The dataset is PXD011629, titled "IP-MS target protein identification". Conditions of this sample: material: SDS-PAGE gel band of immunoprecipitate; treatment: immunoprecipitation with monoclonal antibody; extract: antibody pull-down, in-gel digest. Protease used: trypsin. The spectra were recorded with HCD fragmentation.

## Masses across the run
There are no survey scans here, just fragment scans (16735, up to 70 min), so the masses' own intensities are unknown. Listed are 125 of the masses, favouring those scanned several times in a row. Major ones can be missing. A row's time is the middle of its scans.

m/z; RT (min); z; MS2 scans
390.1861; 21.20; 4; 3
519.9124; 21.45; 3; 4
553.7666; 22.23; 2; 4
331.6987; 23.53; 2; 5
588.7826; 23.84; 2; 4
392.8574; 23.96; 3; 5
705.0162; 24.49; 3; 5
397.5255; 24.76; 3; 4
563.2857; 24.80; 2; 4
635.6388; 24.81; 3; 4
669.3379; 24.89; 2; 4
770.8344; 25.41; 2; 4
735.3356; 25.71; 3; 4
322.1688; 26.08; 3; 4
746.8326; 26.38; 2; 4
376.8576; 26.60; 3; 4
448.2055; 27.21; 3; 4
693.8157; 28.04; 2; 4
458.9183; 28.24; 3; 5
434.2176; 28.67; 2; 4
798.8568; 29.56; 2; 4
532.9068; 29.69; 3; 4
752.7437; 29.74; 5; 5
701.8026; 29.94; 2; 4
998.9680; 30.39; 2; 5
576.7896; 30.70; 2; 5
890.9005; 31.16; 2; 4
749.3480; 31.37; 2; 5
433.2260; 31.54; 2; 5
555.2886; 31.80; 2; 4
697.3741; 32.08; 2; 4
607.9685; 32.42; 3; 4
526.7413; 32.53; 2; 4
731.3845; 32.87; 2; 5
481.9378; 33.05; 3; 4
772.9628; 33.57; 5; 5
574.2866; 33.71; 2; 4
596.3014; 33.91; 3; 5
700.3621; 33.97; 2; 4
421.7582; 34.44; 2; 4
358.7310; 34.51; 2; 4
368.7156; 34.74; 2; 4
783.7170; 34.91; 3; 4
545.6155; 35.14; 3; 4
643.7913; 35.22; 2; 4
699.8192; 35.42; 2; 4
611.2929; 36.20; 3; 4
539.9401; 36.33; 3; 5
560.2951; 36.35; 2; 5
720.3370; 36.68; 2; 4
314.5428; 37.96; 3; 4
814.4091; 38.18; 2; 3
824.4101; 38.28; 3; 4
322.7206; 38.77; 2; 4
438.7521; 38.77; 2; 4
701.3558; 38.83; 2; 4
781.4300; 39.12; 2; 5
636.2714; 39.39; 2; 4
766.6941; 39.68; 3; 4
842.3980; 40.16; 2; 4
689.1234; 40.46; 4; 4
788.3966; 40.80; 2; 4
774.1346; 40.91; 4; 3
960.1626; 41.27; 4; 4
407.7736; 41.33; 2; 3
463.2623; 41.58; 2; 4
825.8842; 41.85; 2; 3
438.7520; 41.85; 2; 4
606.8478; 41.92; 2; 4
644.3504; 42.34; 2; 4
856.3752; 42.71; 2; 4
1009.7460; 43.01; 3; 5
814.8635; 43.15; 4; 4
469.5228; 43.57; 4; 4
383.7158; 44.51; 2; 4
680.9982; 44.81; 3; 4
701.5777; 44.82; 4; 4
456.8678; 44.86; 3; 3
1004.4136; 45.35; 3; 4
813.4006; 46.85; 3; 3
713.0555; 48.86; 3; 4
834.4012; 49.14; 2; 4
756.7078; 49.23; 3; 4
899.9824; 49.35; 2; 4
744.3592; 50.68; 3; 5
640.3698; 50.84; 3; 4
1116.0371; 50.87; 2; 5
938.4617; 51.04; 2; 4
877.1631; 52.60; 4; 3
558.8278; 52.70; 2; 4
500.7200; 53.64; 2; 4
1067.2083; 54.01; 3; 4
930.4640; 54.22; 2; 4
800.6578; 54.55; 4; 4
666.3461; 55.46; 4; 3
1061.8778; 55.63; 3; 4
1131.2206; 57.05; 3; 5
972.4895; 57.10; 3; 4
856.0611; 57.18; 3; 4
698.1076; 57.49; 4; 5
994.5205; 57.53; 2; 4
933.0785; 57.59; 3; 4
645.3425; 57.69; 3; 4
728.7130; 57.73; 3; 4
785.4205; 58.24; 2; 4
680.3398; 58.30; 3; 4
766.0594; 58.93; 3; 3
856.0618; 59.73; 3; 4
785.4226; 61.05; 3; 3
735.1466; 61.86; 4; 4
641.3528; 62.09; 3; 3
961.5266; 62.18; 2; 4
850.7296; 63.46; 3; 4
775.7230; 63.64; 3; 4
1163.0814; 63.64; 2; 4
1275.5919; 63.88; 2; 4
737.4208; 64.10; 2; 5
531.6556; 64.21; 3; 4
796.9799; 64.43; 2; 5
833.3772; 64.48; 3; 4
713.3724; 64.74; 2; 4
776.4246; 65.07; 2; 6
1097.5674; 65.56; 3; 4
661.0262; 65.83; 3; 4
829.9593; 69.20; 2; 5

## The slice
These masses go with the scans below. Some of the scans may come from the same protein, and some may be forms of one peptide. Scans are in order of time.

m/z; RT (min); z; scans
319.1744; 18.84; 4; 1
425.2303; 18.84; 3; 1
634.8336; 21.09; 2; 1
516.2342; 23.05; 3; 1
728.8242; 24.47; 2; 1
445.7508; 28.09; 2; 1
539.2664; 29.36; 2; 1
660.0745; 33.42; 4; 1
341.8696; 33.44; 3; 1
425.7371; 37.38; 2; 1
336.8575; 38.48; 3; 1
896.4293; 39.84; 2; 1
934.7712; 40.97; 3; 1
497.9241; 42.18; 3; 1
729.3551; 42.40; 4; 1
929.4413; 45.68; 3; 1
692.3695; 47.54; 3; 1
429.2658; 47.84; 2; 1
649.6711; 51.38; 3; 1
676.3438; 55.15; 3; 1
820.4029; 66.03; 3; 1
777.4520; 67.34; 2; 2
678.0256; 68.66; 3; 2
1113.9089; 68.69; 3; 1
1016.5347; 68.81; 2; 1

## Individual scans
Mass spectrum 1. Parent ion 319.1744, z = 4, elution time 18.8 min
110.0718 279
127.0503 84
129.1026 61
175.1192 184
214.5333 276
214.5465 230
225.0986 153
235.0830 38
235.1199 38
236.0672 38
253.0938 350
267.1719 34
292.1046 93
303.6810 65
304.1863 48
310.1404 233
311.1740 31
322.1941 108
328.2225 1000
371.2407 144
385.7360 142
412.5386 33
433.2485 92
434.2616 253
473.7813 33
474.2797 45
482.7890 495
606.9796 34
Putative peptide: GDHPPDKRPVR
How sure: 99%
Also possible: none in contention
Protein: Germinal-center associated nuclear protein (MCM3AP, O60318, Homo sapiens)
Fragment ions: 328.2225 y5(2+), 482.7890 y8(2+), 253.0938 int(DH), 110.0718 immonium H, 434.2616 y7(2+), 310.1404 int(PPD), 175.1192 y1, 225.0986 int(DH-CO), 371.2407 y3, 385.7360 y6(2+), 322.1941 y8(3+), 292.1046 b3-H2O, 474.2797 y8-NH3(2+), 235.1199 int(HP), 473.7813 y8-H2O(2+)

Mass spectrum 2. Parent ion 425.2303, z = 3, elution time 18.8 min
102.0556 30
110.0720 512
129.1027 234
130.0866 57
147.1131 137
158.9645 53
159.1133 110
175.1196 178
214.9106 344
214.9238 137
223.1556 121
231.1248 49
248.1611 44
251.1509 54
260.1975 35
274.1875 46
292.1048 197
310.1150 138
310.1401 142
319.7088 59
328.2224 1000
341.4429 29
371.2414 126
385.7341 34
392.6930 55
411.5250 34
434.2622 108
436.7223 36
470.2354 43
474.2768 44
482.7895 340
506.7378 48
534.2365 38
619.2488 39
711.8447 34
The same neutral mass as scan 1, at another charge and at about the same time. Shared peaks include that scan's y1, y3, y5(2+), y6(2+), y7(2+) and y8(2+).
Putative peptide: GDHPPDKRPVR
How sure: 99%
Also possible: none in contention
Protein: Germinal-center associated nuclear protein (MCM3AP, O60318, Homo sapiens)
Fragment ions: 328.2224 y5(2+), 110.0720 immonium H, 482.7895 y8(2+), 292.1048 b3-H2O, 175.1196 y1, 310.1401 int(PPD), 310.1150 b3, 371.2414 y3, 434.2622 y7(2+), 319.7088 y5-NH3(2+), 274.1875 y2, 474.2768 y8-NH3(2+), 619.2488 b6, 385.7341 y6(2+)

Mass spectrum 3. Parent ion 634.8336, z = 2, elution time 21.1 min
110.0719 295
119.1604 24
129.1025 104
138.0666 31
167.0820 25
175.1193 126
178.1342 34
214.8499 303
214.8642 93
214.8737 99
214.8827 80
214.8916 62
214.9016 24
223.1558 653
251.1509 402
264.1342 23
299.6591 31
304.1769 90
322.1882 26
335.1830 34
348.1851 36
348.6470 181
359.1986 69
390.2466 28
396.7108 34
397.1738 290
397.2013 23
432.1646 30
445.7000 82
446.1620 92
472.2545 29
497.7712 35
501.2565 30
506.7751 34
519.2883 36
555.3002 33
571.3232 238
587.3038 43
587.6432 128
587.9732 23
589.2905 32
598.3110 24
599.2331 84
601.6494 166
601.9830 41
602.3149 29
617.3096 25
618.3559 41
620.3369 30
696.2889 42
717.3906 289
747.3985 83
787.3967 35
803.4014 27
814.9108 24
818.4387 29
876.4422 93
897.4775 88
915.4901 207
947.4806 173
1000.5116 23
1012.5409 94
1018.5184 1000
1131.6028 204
Putative peptide: HIAAEEVSKER
How sure: 99%
Also possible: none in contention
Protein: Germinal-center associated nuclear protein (MCM3AP, O60318, Homo sapiens)
Fragment ions: 1018.5184 y9, 223.1558 a2, 251.1509 b2, 110.0719 immonium H, 1131.6028 y10, 947.4806 y8, 175.1193 y1, 876.4422 y7, 304.1769 b3-H2O, 747.3985 y6, 618.3559 y5, 519.2883 y4, 322.1882 b3, 1000.5116 y9-H2O

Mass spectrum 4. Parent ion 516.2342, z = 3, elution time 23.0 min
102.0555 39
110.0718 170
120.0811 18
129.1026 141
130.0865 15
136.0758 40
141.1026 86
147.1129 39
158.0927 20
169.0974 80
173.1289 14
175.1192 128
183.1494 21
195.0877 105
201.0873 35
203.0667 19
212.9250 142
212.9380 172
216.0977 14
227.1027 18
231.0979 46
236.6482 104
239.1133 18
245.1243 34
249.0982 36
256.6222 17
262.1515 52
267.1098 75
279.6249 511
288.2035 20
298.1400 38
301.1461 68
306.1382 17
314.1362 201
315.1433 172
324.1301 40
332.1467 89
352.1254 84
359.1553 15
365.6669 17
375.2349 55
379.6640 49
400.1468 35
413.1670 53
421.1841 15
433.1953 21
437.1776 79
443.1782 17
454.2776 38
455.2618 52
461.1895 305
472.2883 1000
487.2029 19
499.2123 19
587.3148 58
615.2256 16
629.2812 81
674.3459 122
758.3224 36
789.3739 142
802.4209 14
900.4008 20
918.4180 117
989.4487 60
Putative peptide: HGHEPAEDSDPLSR
How sure: 99%
Also possible: none in contention
Protein: Germinal-center associated nuclear protein (MCM3AP, O60318, Homo sapiens)
Fragment ions: 472.2883 y4, 279.6249 b5(2+), 461.1895 b4, 314.1362 b3-H2O, 315.1433 b6(2+), 110.0718 immonium H, 789.3739 y7, 175.1192 y1, 674.3459 y6, 918.4180 y8, 195.0877 b2, 236.6482 y4(2+), 332.1467 b3, 141.1026 int(PA-CO), 629.2812 b6, 169.0974 int(PA), 437.1776 b8(2+), 267.1098 int(HE), 989.4487 y9, 587.3148 y5, 375.2349 y3, 413.1670 int(PAED), 262.1515 y2, 455.2618 y4-NH3, 379.6640 b7(2+), 231.0979 b4(2+), 324.1301 int(GHE), 102.0555 immonium E, 298.1400 int(EPA), 454.2776 y4-H2O, 758.3224 b7, 249.0982 int(HE-H2O), 201.0873 int(AE), 245.1243 y2-NH3, 433.1953 a4, 900.4008 y8-H2O, 158.0927 y1-NH3, 203.0667 int(DS), 227.1027 int(EP), 239.1133 int(HE-CO), 443.1782 b4-H2O, 306.1382 b6-H2O(2+), 615.2256 int(PAEDSD), 421.1841 int(GHEP)

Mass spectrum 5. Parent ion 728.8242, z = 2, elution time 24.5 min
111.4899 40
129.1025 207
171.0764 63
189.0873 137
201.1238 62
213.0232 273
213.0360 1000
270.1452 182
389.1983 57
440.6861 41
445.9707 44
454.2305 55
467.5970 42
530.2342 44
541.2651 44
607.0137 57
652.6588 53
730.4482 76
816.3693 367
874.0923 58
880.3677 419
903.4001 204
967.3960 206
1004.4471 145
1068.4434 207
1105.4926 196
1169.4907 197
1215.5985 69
Putative peptide: TSVTTSPQSDM(ox)MR
How sure: 50%
Also possible: TSVTTSPQSDMM(ox)R (confidence 45%)
Too few site-determining ions to place the modification firmly.
Protein: Germinal-center associated nuclear protein (MCM3AP, O60318, Homo sapiens)
Fragment ions (first sequence): 880.3677 y7, 816.3693 y7-CH4SO, 1068.4434 y9, 967.3960 y8, 903.4001 y8-CH4SO, 1169.4907 y10, 1105.4926 y10-CH4SO, 270.1452 b3-H2O, 1004.4471 b10, 189.0873 b2, 171.0764 b2-H2O, 389.1983 b4, 440.6861 y7(2+)

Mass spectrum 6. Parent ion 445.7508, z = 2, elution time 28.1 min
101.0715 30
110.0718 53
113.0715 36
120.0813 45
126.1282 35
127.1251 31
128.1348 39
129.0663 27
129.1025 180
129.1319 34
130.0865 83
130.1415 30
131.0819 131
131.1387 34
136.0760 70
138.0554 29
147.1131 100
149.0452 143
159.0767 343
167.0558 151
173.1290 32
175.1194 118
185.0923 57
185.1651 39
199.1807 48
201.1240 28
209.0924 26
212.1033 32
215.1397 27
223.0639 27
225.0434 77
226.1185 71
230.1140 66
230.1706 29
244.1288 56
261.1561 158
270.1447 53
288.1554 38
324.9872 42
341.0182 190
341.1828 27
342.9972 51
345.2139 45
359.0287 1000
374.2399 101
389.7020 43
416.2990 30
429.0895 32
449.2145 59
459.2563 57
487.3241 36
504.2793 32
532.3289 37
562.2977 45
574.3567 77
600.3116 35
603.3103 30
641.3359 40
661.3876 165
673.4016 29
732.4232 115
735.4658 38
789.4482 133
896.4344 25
Putative peptide: TGASSLLNK
How sure: 99%
Also possible: none in contention
Protein: Germinal-center associated nuclear protein (MCM3AP, O60318, Homo sapiens)
Fragment ions: 159.0767 b2, 129.1025 y1-H2O, 661.3876 y6, 261.1561 y2, 789.4482 y8, 131.0819 a2, 732.4232 y7, 374.2399 y3, 147.1131 y1, 130.0865 y1-NH3, 574.3567 y5, 230.1140 b3, 244.1288 y2-NH3, 270.1447 int(SSL-H2O), 288.1554 int(SSL), 487.3241 y4, 212.1033 b3-H2O

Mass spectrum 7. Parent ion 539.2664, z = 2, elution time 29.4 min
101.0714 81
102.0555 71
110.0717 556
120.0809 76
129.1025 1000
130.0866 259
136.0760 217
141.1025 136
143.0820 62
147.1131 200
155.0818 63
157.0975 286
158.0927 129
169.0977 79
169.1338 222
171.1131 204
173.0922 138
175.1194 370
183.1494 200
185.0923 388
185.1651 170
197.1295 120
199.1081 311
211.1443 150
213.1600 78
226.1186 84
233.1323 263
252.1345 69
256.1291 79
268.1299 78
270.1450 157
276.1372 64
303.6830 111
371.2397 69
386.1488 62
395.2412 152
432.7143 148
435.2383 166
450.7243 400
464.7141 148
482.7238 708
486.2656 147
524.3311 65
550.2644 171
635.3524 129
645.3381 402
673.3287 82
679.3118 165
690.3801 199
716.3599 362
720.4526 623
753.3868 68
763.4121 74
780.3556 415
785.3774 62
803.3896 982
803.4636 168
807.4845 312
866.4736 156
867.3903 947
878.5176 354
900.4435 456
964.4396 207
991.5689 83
Putative peptide: IPSTEDLM(ox)R
How sure: 99%
Also possible: none in contention
Protein: Germinal-center associated nuclear protein (MCM3AP, O60318, Homo sapiens)
Fragment ions: 803.3896 y7-CH4SO, 867.3903 y7, 482.7238 y8(2+), 900.4435 y8-CH4SO, 780.3556 y6, 450.7243 y8-CH4SO(2+), 175.1194 y1, 716.3599 y6-CH4SO, 964.4396 y8, 183.1494 a2, 550.2644 y4, 435.2383 y3, 679.3118 y5, 211.1443 b2, 486.2656 y4-CH4SO, 158.0927 y1-NH3, 102.0555 immonium E, 371.2397 y3-CH4SO

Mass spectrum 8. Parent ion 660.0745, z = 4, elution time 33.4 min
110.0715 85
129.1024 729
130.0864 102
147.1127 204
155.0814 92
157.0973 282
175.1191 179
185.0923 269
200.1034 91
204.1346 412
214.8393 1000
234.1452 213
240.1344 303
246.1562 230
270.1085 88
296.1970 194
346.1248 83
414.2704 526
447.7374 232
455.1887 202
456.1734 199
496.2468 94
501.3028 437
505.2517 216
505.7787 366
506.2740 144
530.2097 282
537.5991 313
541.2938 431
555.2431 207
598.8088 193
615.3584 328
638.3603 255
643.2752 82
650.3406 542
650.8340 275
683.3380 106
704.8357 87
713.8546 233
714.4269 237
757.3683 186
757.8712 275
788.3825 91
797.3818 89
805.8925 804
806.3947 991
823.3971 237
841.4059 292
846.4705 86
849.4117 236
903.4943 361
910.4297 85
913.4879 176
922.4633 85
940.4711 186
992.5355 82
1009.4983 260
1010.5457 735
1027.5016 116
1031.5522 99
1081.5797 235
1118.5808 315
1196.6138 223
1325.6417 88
Putative peptide: EKKPGDGEVSPSTEDAPFQHSPLGK
How sure: 99%
Also possible: none in contention
Protein: Germinal-center associated nuclear protein (MCM3AP, O60318, Homo sapiens)
Fragment ions: 806.3947 y15(2+) iso1, 805.8925 y15(2+), 1010.5457 y9, 129.1024 y1-H2O, 414.2704 y4, 501.3028 y5, 541.2938 y10(2+), 204.1346 y2, 505.7787 y9(2+), 537.5991 y15(3+), 240.1344 b2-H2O, 841.4059 b8, 157.0973 int(SP-CO), 530.2097 int(PSTED), 757.8712 y14(2+) iso1, 185.0923 int(SP), 1009.4983 b10-H2O, 638.3603 y6, 823.3971 b8-H2O, 849.4117 y16(2+), 1081.5797 y10, 713.8546 y13(2+), 1196.6138 y11, 505.2517 y14(3+), 555.2431 int(PGDGEV), 147.1127 y1, 456.1734 int(PGDGE), 598.8088 y11(2+), 940.4711 b9, 757.3683 y14(2+), 913.4879 y8, 1027.5016 b10, 130.0864 y1-NH3, 155.0814 int(PG), 797.3818 y15-NH3(2+), 1325.6417 y12, 270.1085 int(PGD), 704.8357 y13-H2O(2+), 110.0715 immonium H, 922.4633 b9-H2O, 346.1248 int(TED), 992.5355 y9-H2O

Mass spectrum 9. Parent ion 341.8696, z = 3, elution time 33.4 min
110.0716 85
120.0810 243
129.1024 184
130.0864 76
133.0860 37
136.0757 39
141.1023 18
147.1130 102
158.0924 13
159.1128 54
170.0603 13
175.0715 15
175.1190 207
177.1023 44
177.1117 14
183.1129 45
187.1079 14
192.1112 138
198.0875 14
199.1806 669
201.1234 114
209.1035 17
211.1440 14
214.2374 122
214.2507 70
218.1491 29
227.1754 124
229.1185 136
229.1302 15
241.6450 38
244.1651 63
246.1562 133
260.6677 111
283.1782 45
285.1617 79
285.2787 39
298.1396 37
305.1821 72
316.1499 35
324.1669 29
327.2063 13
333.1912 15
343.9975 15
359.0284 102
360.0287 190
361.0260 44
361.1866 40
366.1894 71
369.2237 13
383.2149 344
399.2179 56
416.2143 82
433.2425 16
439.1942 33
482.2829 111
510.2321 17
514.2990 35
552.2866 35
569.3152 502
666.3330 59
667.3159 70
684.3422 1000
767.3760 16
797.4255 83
Putative peptide: LLIDSVHAR
How sure: 99%
Also possible: none in contention
Protein: Mediator of RNA polymerase II transcription subunit 14 (MED14, O60244, Homo sapiens)
Fragment ions: 684.3422 y6, 199.1806 a2, 569.3152 y5, 383.2149 y3, 175.1190 y1, 192.1112 y3(2+), 229.1185 int(ID), 246.1562 y2, 227.1754 b2, 201.1234 int(ID-CO), 482.2829 y4, 110.0716 immonium H, 797.4255 y7, 285.1617 y5(2+), 366.1894 y3-NH3, 667.3159 y6-NH3, 666.3330 y6-H2O, 399.2179 y7(2+), 159.1128 int(SV-CO), 241.6450 y4(2+), 298.1396 int(IDS-H2O), 552.2866 y5-NH3, 316.1499 int(IDS), 439.1942 int(DSVH), 324.1669 int(SVH), 209.1035 int(HA), 229.1302 y2-NH3, 187.1079 int(SV), 158.0924 y1-NH3

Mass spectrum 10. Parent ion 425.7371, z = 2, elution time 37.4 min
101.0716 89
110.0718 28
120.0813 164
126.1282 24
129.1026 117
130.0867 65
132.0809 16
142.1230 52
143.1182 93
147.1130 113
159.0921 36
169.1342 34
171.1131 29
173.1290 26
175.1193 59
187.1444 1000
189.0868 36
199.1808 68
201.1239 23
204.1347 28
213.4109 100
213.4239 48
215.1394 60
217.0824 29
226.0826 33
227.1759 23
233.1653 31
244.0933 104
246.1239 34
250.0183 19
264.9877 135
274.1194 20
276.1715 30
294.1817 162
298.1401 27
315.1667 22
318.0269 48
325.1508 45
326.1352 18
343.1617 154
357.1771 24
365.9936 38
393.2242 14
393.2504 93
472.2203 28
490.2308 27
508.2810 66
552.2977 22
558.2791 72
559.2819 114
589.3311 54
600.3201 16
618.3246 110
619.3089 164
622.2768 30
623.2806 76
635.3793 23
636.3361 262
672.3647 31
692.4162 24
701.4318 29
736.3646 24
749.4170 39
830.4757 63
Putative peptide: TIQDVFK
How sure: 99%
Also possible: none in contention
Protein: Germinal-center associated nuclear protein (MCM3AP, O60318, Homo sapiens)
Fragment ions: 187.1444 a2, 636.3361 y5, 120.0813 immonium F, 619.3089 y5-NH3, 294.1817 y2, 343.1617 int(QDV), 129.1026 y1-H2O, 147.1130 y1, 618.3246 y5-H2O, 244.0933 int(QD), 393.2504 y3, 101.0716 immonium Q, 508.2810 y4, 130.0867 y1-NH3, 215.1394 b2, 749.4170 y6, 276.1715 y2-H2O, 490.2308 int(QDVF), 357.1771 int(IQD)

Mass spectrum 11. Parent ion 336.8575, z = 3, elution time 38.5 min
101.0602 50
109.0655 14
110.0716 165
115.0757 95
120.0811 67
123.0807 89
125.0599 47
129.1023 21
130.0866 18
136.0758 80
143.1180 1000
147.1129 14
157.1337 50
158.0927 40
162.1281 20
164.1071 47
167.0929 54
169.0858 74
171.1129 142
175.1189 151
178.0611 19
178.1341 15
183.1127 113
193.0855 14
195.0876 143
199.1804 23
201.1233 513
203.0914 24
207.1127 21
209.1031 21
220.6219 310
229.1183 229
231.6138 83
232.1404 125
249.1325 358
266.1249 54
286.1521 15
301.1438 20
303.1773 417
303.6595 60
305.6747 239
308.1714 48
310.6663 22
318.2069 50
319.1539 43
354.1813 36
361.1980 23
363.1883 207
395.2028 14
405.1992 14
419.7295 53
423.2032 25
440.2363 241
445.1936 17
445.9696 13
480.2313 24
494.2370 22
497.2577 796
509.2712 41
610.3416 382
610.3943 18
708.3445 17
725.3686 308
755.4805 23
Putative peptide: GLLDLGHAGR
How sure: 99%
Also possible: none in contention
Protein: Germinal-center associated nuclear protein (MCM3AP, O60318, Homo sapiens)
Fragment ions: 143.1180 a2, 497.2577 y5, 201.1233 int(LD-CO), 303.1773 y3, 610.3416 y6, 249.1325 y5(2+), 220.6219 y4(2+), 725.3686 y7, 440.2363 y4, 305.6747 y6(2+), 229.1183 int(LD), 363.1883 y7(2+), 110.0716 immonium H, 175.1189 y1, 195.0876 int(GH), 171.1129 b2, 232.1404 y2, 167.0929 int(GH-CO), 266.1249 int(GHA), 419.7295 y8(2+), 308.1714 int(LGH), 158.0927 y1-NH3, 354.1813 y7-H2O(2+), 480.2313 y5-NH3, 209.1031 int(HA), 708.3445 y7-NH3, 286.1521 y3-NH3

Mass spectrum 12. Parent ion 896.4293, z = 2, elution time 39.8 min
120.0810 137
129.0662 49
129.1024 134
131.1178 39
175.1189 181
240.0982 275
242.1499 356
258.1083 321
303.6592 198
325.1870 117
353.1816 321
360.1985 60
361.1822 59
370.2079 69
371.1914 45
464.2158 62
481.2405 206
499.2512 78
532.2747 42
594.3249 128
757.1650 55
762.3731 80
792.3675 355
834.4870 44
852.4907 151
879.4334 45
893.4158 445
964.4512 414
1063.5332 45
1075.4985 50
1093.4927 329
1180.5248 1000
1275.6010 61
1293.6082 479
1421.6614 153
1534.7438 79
Putative peptide: EQLQLSEATGTC(cam)LGER
How sure: 99%
Also possible: none in contention
Protein: Germinal-center associated nuclear protein (MCM3AP, O60318, Homo sapiens)
Fragment ions: 1180.5248 y11, 1293.6082 y12, 893.4158 y8, 964.4512 y9, 242.1499 int(QL), 792.3675 y7, 1093.4927 y10, 258.1083 b2, 353.1816 b3-H2O, 240.0982 b2-H2O, 481.2405 b4-H2O, 175.1189 y1, 1421.6614 y13, 594.3249 b5-H2O, 1534.7438 y14, 499.2512 b4, 370.2079 int(QLQ), 1275.6010 y12-H2O, 361.1822 y3, 371.1914 b3

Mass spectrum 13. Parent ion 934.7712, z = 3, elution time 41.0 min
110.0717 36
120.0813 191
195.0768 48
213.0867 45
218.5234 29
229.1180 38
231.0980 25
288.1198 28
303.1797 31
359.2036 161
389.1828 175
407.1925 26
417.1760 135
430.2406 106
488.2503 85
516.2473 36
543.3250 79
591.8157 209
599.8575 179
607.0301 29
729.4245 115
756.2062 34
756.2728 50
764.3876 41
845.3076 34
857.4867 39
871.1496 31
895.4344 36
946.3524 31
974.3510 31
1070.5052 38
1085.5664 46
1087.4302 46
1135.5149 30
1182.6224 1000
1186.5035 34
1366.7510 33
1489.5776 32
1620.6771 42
Putative peptide: ETGFVESAESDHM(ox)AIPGGNQSVLAPSR
How sure: 90%
Also possible: none in contention
Protein: Germinal-center associated nuclear protein (MCM3AP, O60318, Homo sapiens)
Fragment ions: 1182.6224 y12, 591.8157 y12(2+), 120.0813 immonium F, 359.2036 y3, 417.1760 b4-H2O, 729.4245 y7, 430.2406 y4, 543.3250 y5, 1085.5664 y11, 213.0867 b2-H2O, 1620.6771 b15, 857.4867 y8, 229.1180 int(VE), 1070.5052 y21(2+), 516.2473 b5-H2O, 110.0717 immonium H, 1366.7510 y14, 1489.5776 b14-H2O, 288.1198 b3, 231.0980 b2

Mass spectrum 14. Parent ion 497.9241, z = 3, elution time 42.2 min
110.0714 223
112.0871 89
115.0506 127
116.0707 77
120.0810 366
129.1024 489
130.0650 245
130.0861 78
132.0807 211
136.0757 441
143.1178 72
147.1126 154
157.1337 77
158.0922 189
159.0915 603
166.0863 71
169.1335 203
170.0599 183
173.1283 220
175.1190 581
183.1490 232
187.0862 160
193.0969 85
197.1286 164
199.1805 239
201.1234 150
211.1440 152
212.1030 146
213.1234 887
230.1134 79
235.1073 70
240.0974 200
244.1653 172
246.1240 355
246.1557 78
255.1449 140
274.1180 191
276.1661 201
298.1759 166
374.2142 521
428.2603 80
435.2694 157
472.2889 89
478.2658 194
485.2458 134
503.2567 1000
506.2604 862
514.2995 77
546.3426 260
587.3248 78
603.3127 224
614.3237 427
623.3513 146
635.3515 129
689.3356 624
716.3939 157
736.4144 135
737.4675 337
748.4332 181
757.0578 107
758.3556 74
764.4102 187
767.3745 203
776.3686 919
Putative peptide: KYDVPLSWEQAR
How sure: 99%
Also possible: none in contention
Protein: Germinal-center associated nuclear protein (MCM3AP, O60318, Homo sapiens)
Fragment ions: 503.2567 y4, 776.3686 y6, 506.2604 b4, 689.3356 y5, 159.0915 immonium W, 175.1190 y1, 374.2142 y3, 136.0757 immonium Y, 246.1240 int(SW-CO), 183.1490 int(PL-CO), 603.3127 b5, 173.1283 int(LS-CO), 169.1335 int(VP-CO), 478.2658 a4, 274.1180 int(SW), 158.0922 y1-NH3, 298.1759 int(PLS), 197.1286 int(VP), 716.3939 b6, 211.1440 int(PL), 201.1234 int(LS), 485.2458 y4-H2O, 112.0871 immonium R-NH3, 246.1557 y2, 758.3556 y6-H2O

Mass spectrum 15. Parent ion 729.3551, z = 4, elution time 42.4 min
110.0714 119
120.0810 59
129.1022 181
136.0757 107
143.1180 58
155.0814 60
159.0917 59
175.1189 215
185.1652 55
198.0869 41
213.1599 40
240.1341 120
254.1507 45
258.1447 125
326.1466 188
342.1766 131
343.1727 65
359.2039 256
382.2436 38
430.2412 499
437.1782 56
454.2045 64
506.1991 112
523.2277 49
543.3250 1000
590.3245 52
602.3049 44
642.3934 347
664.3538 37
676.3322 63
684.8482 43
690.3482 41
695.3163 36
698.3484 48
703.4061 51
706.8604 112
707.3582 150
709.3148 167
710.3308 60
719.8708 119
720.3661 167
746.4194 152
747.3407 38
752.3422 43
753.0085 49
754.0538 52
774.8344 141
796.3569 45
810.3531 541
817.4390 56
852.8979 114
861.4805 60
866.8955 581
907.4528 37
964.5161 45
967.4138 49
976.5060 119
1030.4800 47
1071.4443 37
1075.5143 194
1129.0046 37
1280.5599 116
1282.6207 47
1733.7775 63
Compared with scan 13, this peptide measures about 112.10 Da heavier. Recurring here: that scan's y3, y4 and y5.
Putative peptide: KETGFVESAESDHMAIPGGNQSVLAPSR
How sure: 90%
Also possible: none in contention
Protein: Germinal-center associated nuclear protein (MCM3AP, O60318, Homo sapiens)
Fragment ions: 543.3250 y5, 866.8955 b16(2+), 810.3531 b15(2+), 430.2412 y4, 642.3934 y6, 359.2039 y3, 175.1189 y1, 326.1466 int(PGGN), 709.3148 b13(2+), 774.8344 b14(2+), 342.1766 y3-NH3, 258.1447 b2, 240.1341 b2-H2O, 110.0714 immonium H, 1280.5599 b12, 454.2045 int(PGGNQ), 155.0814 int(PG), 120.0810 immonium F, 185.1652 int(VL-CO), 213.1599 int(VL)

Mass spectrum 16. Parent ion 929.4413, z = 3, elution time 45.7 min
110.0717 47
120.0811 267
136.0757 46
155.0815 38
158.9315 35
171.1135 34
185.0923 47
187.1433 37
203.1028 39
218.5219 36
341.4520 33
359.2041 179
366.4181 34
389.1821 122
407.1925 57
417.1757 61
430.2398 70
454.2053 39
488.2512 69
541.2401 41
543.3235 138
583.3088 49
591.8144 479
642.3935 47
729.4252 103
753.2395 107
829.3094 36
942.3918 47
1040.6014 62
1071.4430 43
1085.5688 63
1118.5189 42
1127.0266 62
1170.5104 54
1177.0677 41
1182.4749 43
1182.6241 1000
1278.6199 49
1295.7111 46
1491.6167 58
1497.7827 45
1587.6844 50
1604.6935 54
Relative to scan 13, the neutral mass is about 15.99 Da lighter. The peaks in common include that scan's y3, y4, y5, y7, y11, y12 and y12(2+). Moved by the same mass: scan 13's b15 to 1604.6935.
Putative peptide: ETGFVESAESDHMAIPGGNQSVLAPSR
How sure: 90%
Also possible: none in contention
Protein: Germinal-center associated nuclear protein (MCM3AP, O60318, Homo sapiens)
Fragment ions: 1182.6241 y12, 591.8144 y12(2+), 120.0811 immonium F, 359.2041 y3, 543.3235 y5, 729.4252 y7, 430.2398 y4, 1085.5688 y11, 1127.0266 y22(2+), 417.1757 b4-H2O, 1491.6167 b14, 1604.6935 b15, 583.3088 y12-NH3(2+), 1278.6199 y25(2+), 185.0923 int(PS), 110.0717 immonium H, 642.3935 y6, 1295.7111 y13, 1497.7827 y15, 1118.5189 y22-NH3(2+), 541.2401 int(PGGNQS), 454.2053 int(PGGNQ), 203.1028 a2, 155.0815 int(PG)

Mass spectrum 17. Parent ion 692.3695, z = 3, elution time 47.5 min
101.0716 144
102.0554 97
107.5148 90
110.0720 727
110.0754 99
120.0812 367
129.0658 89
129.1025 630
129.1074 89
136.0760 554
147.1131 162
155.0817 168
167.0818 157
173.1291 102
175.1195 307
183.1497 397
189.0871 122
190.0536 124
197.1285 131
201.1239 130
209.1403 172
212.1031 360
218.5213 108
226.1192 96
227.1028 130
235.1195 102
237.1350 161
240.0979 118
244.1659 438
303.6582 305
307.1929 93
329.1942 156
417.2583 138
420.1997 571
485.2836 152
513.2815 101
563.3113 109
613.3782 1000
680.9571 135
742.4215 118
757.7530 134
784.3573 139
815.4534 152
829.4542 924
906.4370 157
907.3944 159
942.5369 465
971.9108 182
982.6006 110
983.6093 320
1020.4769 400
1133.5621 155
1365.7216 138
Putative peptide: HVYLTYENLLSEPVGGRK
How sure: 99%
Also possible: none in contention
Protein: Mediator of RNA polymerase II transcription subunit 14 (MED14, O60244, Homo sapiens)
Fragment ions: 613.3782 y6, 829.4542 y8, 110.0720 immonium H, 129.1025 y1-H2O, 136.0760 immonium Y, 942.5369 y9, 1020.4769 b8, 209.1403 a2, 147.1131 y1, 237.1350 b2, 906.4370 b7, 1133.5621 b9, 417.2583 y4, 197.1285 int(PV), 201.1239 int(LS), 227.1028 int(EP), 742.4215 y7, 173.1291 int(LS-CO), 513.2815 b4, 102.0554 immonium E, 307.1929 y6(2+)

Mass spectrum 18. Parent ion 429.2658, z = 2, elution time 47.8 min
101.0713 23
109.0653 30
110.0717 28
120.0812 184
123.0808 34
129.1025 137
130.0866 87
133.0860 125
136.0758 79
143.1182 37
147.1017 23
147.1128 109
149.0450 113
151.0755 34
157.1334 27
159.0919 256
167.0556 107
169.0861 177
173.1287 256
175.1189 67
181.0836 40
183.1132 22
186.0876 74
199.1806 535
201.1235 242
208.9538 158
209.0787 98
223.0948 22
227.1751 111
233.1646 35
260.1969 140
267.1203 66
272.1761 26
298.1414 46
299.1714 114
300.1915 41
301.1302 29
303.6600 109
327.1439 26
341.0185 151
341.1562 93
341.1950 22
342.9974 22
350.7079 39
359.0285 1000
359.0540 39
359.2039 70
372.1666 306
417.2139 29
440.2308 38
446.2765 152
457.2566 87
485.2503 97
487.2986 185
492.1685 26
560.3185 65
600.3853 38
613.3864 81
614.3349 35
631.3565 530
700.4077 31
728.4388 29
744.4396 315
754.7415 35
Putative peptide: ILANWLK
How sure: 99%
Also possible: none in contention
Protein: Germinal-center associated nuclear protein (MCM3AP, O60318, Homo sapiens)
Fragment ions: 199.1806 a2, 631.3565 y5, 744.4396 y6, 372.1666 int(ANW), 159.0919 immonium W, 446.2765 y3, 260.1969 y2, 129.1025 y1-H2O, 299.1714 int(LAN), 227.1751 b2, 147.1128 y1, 485.2503 int(LANW), 130.0866 y1-NH3, 560.3185 y4, 614.3349 y5-NH3

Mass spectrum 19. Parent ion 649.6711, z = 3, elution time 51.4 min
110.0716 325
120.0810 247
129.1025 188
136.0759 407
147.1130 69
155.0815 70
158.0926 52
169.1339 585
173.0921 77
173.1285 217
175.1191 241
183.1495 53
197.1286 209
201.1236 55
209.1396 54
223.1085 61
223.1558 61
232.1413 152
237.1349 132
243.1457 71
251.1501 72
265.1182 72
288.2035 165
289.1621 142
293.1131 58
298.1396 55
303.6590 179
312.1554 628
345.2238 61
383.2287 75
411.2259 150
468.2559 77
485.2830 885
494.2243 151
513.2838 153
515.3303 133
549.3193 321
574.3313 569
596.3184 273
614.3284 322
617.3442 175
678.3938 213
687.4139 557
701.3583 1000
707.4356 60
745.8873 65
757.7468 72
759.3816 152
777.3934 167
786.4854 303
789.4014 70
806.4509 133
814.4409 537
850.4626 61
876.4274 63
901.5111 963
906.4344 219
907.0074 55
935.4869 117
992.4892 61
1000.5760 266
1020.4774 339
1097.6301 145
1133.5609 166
Relative to scan 17, the neutral mass is about 128.10 Da lighter. Shared peaks include that scan's b2, b4, b7, b8 and b9. Shifted by that mass, divided by the ion's charge: that scan's y4 to 289.1621 (y3 here), y6 to 485.2830 (y5 here), y6(2+) to 243.1457 (y5(2+) here), y8 to 701.3583 (y7 here), y9 to 814.4409 (y8 here).
Putative peptide: HVYLTYENLLSEPVGGR
How sure: 99%
Also possible: none in contention
Protein: Mediator of RNA polymerase II transcription subunit 14 (MED14, O60244, Homo sapiens)
Fragment ions: 701.3583 y7, 485.2830 y5, 169.1339 int(PV-CO), 814.4409 y8, 136.0759 immonium Y, 1020.4774 b8, 110.0716 immonium H, 614.3284 b5, 596.3184 b5-H2O, 175.1191 y1, 906.4344 b7, 173.1285 int(LS-CO), 197.1286 int(PV), 777.3934 b6, 1133.5609 b9, 513.2838 b4, 232.1413 y2, 759.3816 b6-H2O, 289.1621 y3, 237.1349 b2, 468.2559 y5-NH3, 265.1182 int(TY), 243.1457 y5(2+), 992.4892 a8, 293.1131 int(YE), 201.1236 int(LS), 209.1396 a2, 158.0926 y1-NH3

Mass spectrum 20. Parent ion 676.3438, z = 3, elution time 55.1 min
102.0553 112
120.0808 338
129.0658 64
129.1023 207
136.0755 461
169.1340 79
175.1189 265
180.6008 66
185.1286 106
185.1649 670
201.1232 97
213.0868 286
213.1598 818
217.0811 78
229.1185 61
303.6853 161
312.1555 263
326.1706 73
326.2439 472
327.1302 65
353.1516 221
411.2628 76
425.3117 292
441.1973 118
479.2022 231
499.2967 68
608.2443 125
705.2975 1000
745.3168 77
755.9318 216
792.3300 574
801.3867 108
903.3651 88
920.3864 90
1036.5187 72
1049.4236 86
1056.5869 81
Putative peptide: LVLVLPDVEEQSPESC(cam)GR
How sure: 99%
Also possible: none in contention
Protein: Germinal-center associated nuclear protein (MCM3AP, O60318, Homo sapiens)
Fragment ions: 705.2975 y6, 213.1598 b2, 185.1649 a2, 792.3300 y7, 326.2439 b3, 425.3117 b4, 213.0868 int(PD), 175.1189 y1, 312.1555 int(PDV), 479.2022 y4, 353.1516 y6(2+), 608.2443 y5, 441.1973 int(PDVE), 102.0553 immonium E, 201.1232 int(VE-CO), 920.3864 y8, 903.3651 y8-NH3, 1049.4236 y9, 217.0811 int(ES), 745.3168 y13(2+), 326.1706 int(LPD), 229.1185 int(VE)

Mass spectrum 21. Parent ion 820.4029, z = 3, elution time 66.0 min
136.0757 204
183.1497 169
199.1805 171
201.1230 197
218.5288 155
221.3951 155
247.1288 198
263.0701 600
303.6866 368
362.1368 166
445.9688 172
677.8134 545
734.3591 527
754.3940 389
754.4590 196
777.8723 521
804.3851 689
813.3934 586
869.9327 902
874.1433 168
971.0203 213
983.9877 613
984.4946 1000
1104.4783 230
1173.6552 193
Putative peptide: SSREEEVASELHLSALLDM(ox)VDI
How sure: 90%
Also possible: none in contention
Protein: Germinal-center associated nuclear protein (MCM3AP, O60318, Homo sapiens)
Fragment ions: 984.4946 b18(2+) iso1, 869.9327 b16(2+), 804.3851 b15-H2O(2+), 983.9877 b18(2+), 263.0701 int(DM(ox)), 813.3934 b15(2+), 677.8134 b12(2+), 734.3591 b13(2+), 777.8723 b14(2+), 1104.4783 b10, 247.1288 y2, 201.1230 int(LS), 362.1368 int(DM(ox)V)

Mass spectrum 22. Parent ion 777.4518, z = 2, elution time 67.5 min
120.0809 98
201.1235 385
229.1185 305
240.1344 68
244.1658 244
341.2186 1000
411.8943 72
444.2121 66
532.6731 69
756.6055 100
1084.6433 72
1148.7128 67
Putative peptide: DLLGASGLM(ox)LLLPPK
How sure: 90%
Also possible: none in contention
Protein: Germinal-center associated nuclear protein (MCM3AP, O60318, Homo sapiens)
Fragment ions: 341.2186 y3, 201.1235 a2, 229.1185 b2, 244.1658 y2, 1084.6433 y10

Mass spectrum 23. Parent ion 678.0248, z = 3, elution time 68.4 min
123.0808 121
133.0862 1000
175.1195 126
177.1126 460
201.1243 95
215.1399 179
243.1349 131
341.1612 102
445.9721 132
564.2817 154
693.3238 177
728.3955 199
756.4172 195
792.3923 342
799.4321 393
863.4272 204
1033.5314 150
Putative peptide: ELVLSELSQGLAVELM(ox)ER
How sure: 90%
Also possible: none in contention
Protein: Germinal-center associated nuclear protein (MCM3AP, O60318, Homo sapiens)
Fragment ions: 799.4321 y7-CH4SO, 792.3923 y6, 863.4272 y7, 728.3955 y6-CH4SO, 215.1399 a2, 693.3238 y5, 564.2817 y4, 1033.5314 y9, 243.1349 b2, 175.1195 y1

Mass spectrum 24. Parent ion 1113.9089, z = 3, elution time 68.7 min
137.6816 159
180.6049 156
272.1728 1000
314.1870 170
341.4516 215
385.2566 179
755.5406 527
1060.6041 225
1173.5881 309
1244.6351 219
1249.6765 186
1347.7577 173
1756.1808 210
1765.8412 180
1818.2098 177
Putative peptide: TSVPPQEPVSIIVPIIYDM(ox)ASGTTQQADIPR
How sure: 60%
Also possible: none in contention
Protein: Mediator of RNA polymerase II transcription subunit 14 (MED14, O60244, Homo sapiens), if the peptide is right
Fragment ions: 272.1728 y2, 1173.5881 y11, 1244.6351 y12, 385.2566 y3, 1347.7577 b13

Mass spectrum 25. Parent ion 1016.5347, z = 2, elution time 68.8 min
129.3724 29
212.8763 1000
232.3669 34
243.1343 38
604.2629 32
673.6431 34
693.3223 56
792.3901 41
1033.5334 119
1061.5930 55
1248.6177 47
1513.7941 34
Same neutral mass as scan 23, in a different charge state and at about the same time. The peaks in common include scan 23's b2, y5, y6 and y9.
Putative peptide: ELVLSELSQGLAVELM(ox)ER
How sure: 90%
Also possible: none in contention
Protein: Germinal-center associated nuclear protein (MCM3AP, O60318, Homo sapiens)
Fragment ions: 1033.5334 y9, 693.3223 y5, 1248.6177 y11, 792.3901 y6, 243.1343 b2

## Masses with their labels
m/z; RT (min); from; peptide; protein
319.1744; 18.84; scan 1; GDHPPDKRPVR; MCM3AP
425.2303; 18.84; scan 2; GDHPPDKRPVR; MCM3AP
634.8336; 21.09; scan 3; HIAAEEVSKER; MCM3AP
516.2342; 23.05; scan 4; HGHEPAEDSDPLSR; MCM3AP
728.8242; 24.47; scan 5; TSVTTSPQSDM(ox)MR (site uncertain); MCM3AP
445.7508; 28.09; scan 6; TGASSLLNK; MCM3AP
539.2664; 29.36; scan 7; IPSTEDLM(ox)R; MCM3AP
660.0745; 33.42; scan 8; EKKPGDGEVSPSTEDAPFQHSPLGK; MCM3AP
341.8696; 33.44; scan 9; LLIDSVHAR; MED14
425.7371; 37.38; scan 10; TIQDVFK; MCM3AP
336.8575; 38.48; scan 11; GLLDLGHAGR; MCM3AP
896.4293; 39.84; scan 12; EQLQLSEATGTC(cam)LGER; MCM3AP
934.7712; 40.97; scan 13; ETGFVESAESDHM(ox)AIPGGNQSVLAPSR; MCM3AP
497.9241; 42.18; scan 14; KYDVPLSWEQAR; MCM3AP
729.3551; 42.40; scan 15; KETGFVESAESDHMAIPGGNQSVLAPSR; MCM3AP
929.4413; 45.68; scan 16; ETGFVESAESDHMAIPGGNQSVLAPSR; MCM3AP
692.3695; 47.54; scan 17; HVYLTYENLLSEPVGGRK; MED14
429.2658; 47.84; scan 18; ILANWLK; MCM3AP
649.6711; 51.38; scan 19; HVYLTYENLLSEPVGGR; MED14
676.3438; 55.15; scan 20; LVLVLPDVEEQSPESC(cam)GR; MCM3AP
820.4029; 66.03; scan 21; SSREEEVASELHLSALLDM(ox)VDI; MCM3AP
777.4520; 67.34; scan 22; DLLGASGLM(ox)LLLPPK; MCM3AP
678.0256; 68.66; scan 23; ELVLSELSQGLAVELM(ox)ER; MCM3AP
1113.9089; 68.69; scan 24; TSVPPQEPVSIIVPIIYDM(ox)ASGTTQQADIPR (uncertain); MED14, if the peptide is right
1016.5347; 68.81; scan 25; ELVLSELSQGLAVELM(ox)ER; MCM3AP

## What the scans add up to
- Scans 1, 2, 3, 4, 5, 6, 7, 8, 10, 11, 12, 13, 14, 15, 16, 18, 20, 21, 22, 23 and 25: 18 peptides of Germinal-center associated nuclear protein (MCM3AP, O60318, Homo sapiens). These scans cover residues 304-328, 341-347, 362-389, 518-542, 547-555, 1132-1142, 1162-1179, 1295-1304, 1362-1386, 1449-1463, 1785-1796, 1845-1853, 1921-1949 and 1959-1980 of its 1980 residues.
- Scans 9, 17 and 19: 3 peptides of Mediator of RNA polymerase II transcription subunit 14 (MED14, O60244, Homo sapiens). These scans cover residues 400-408 and 744-761 of its 1454 residues. Scan 24 may belong here too.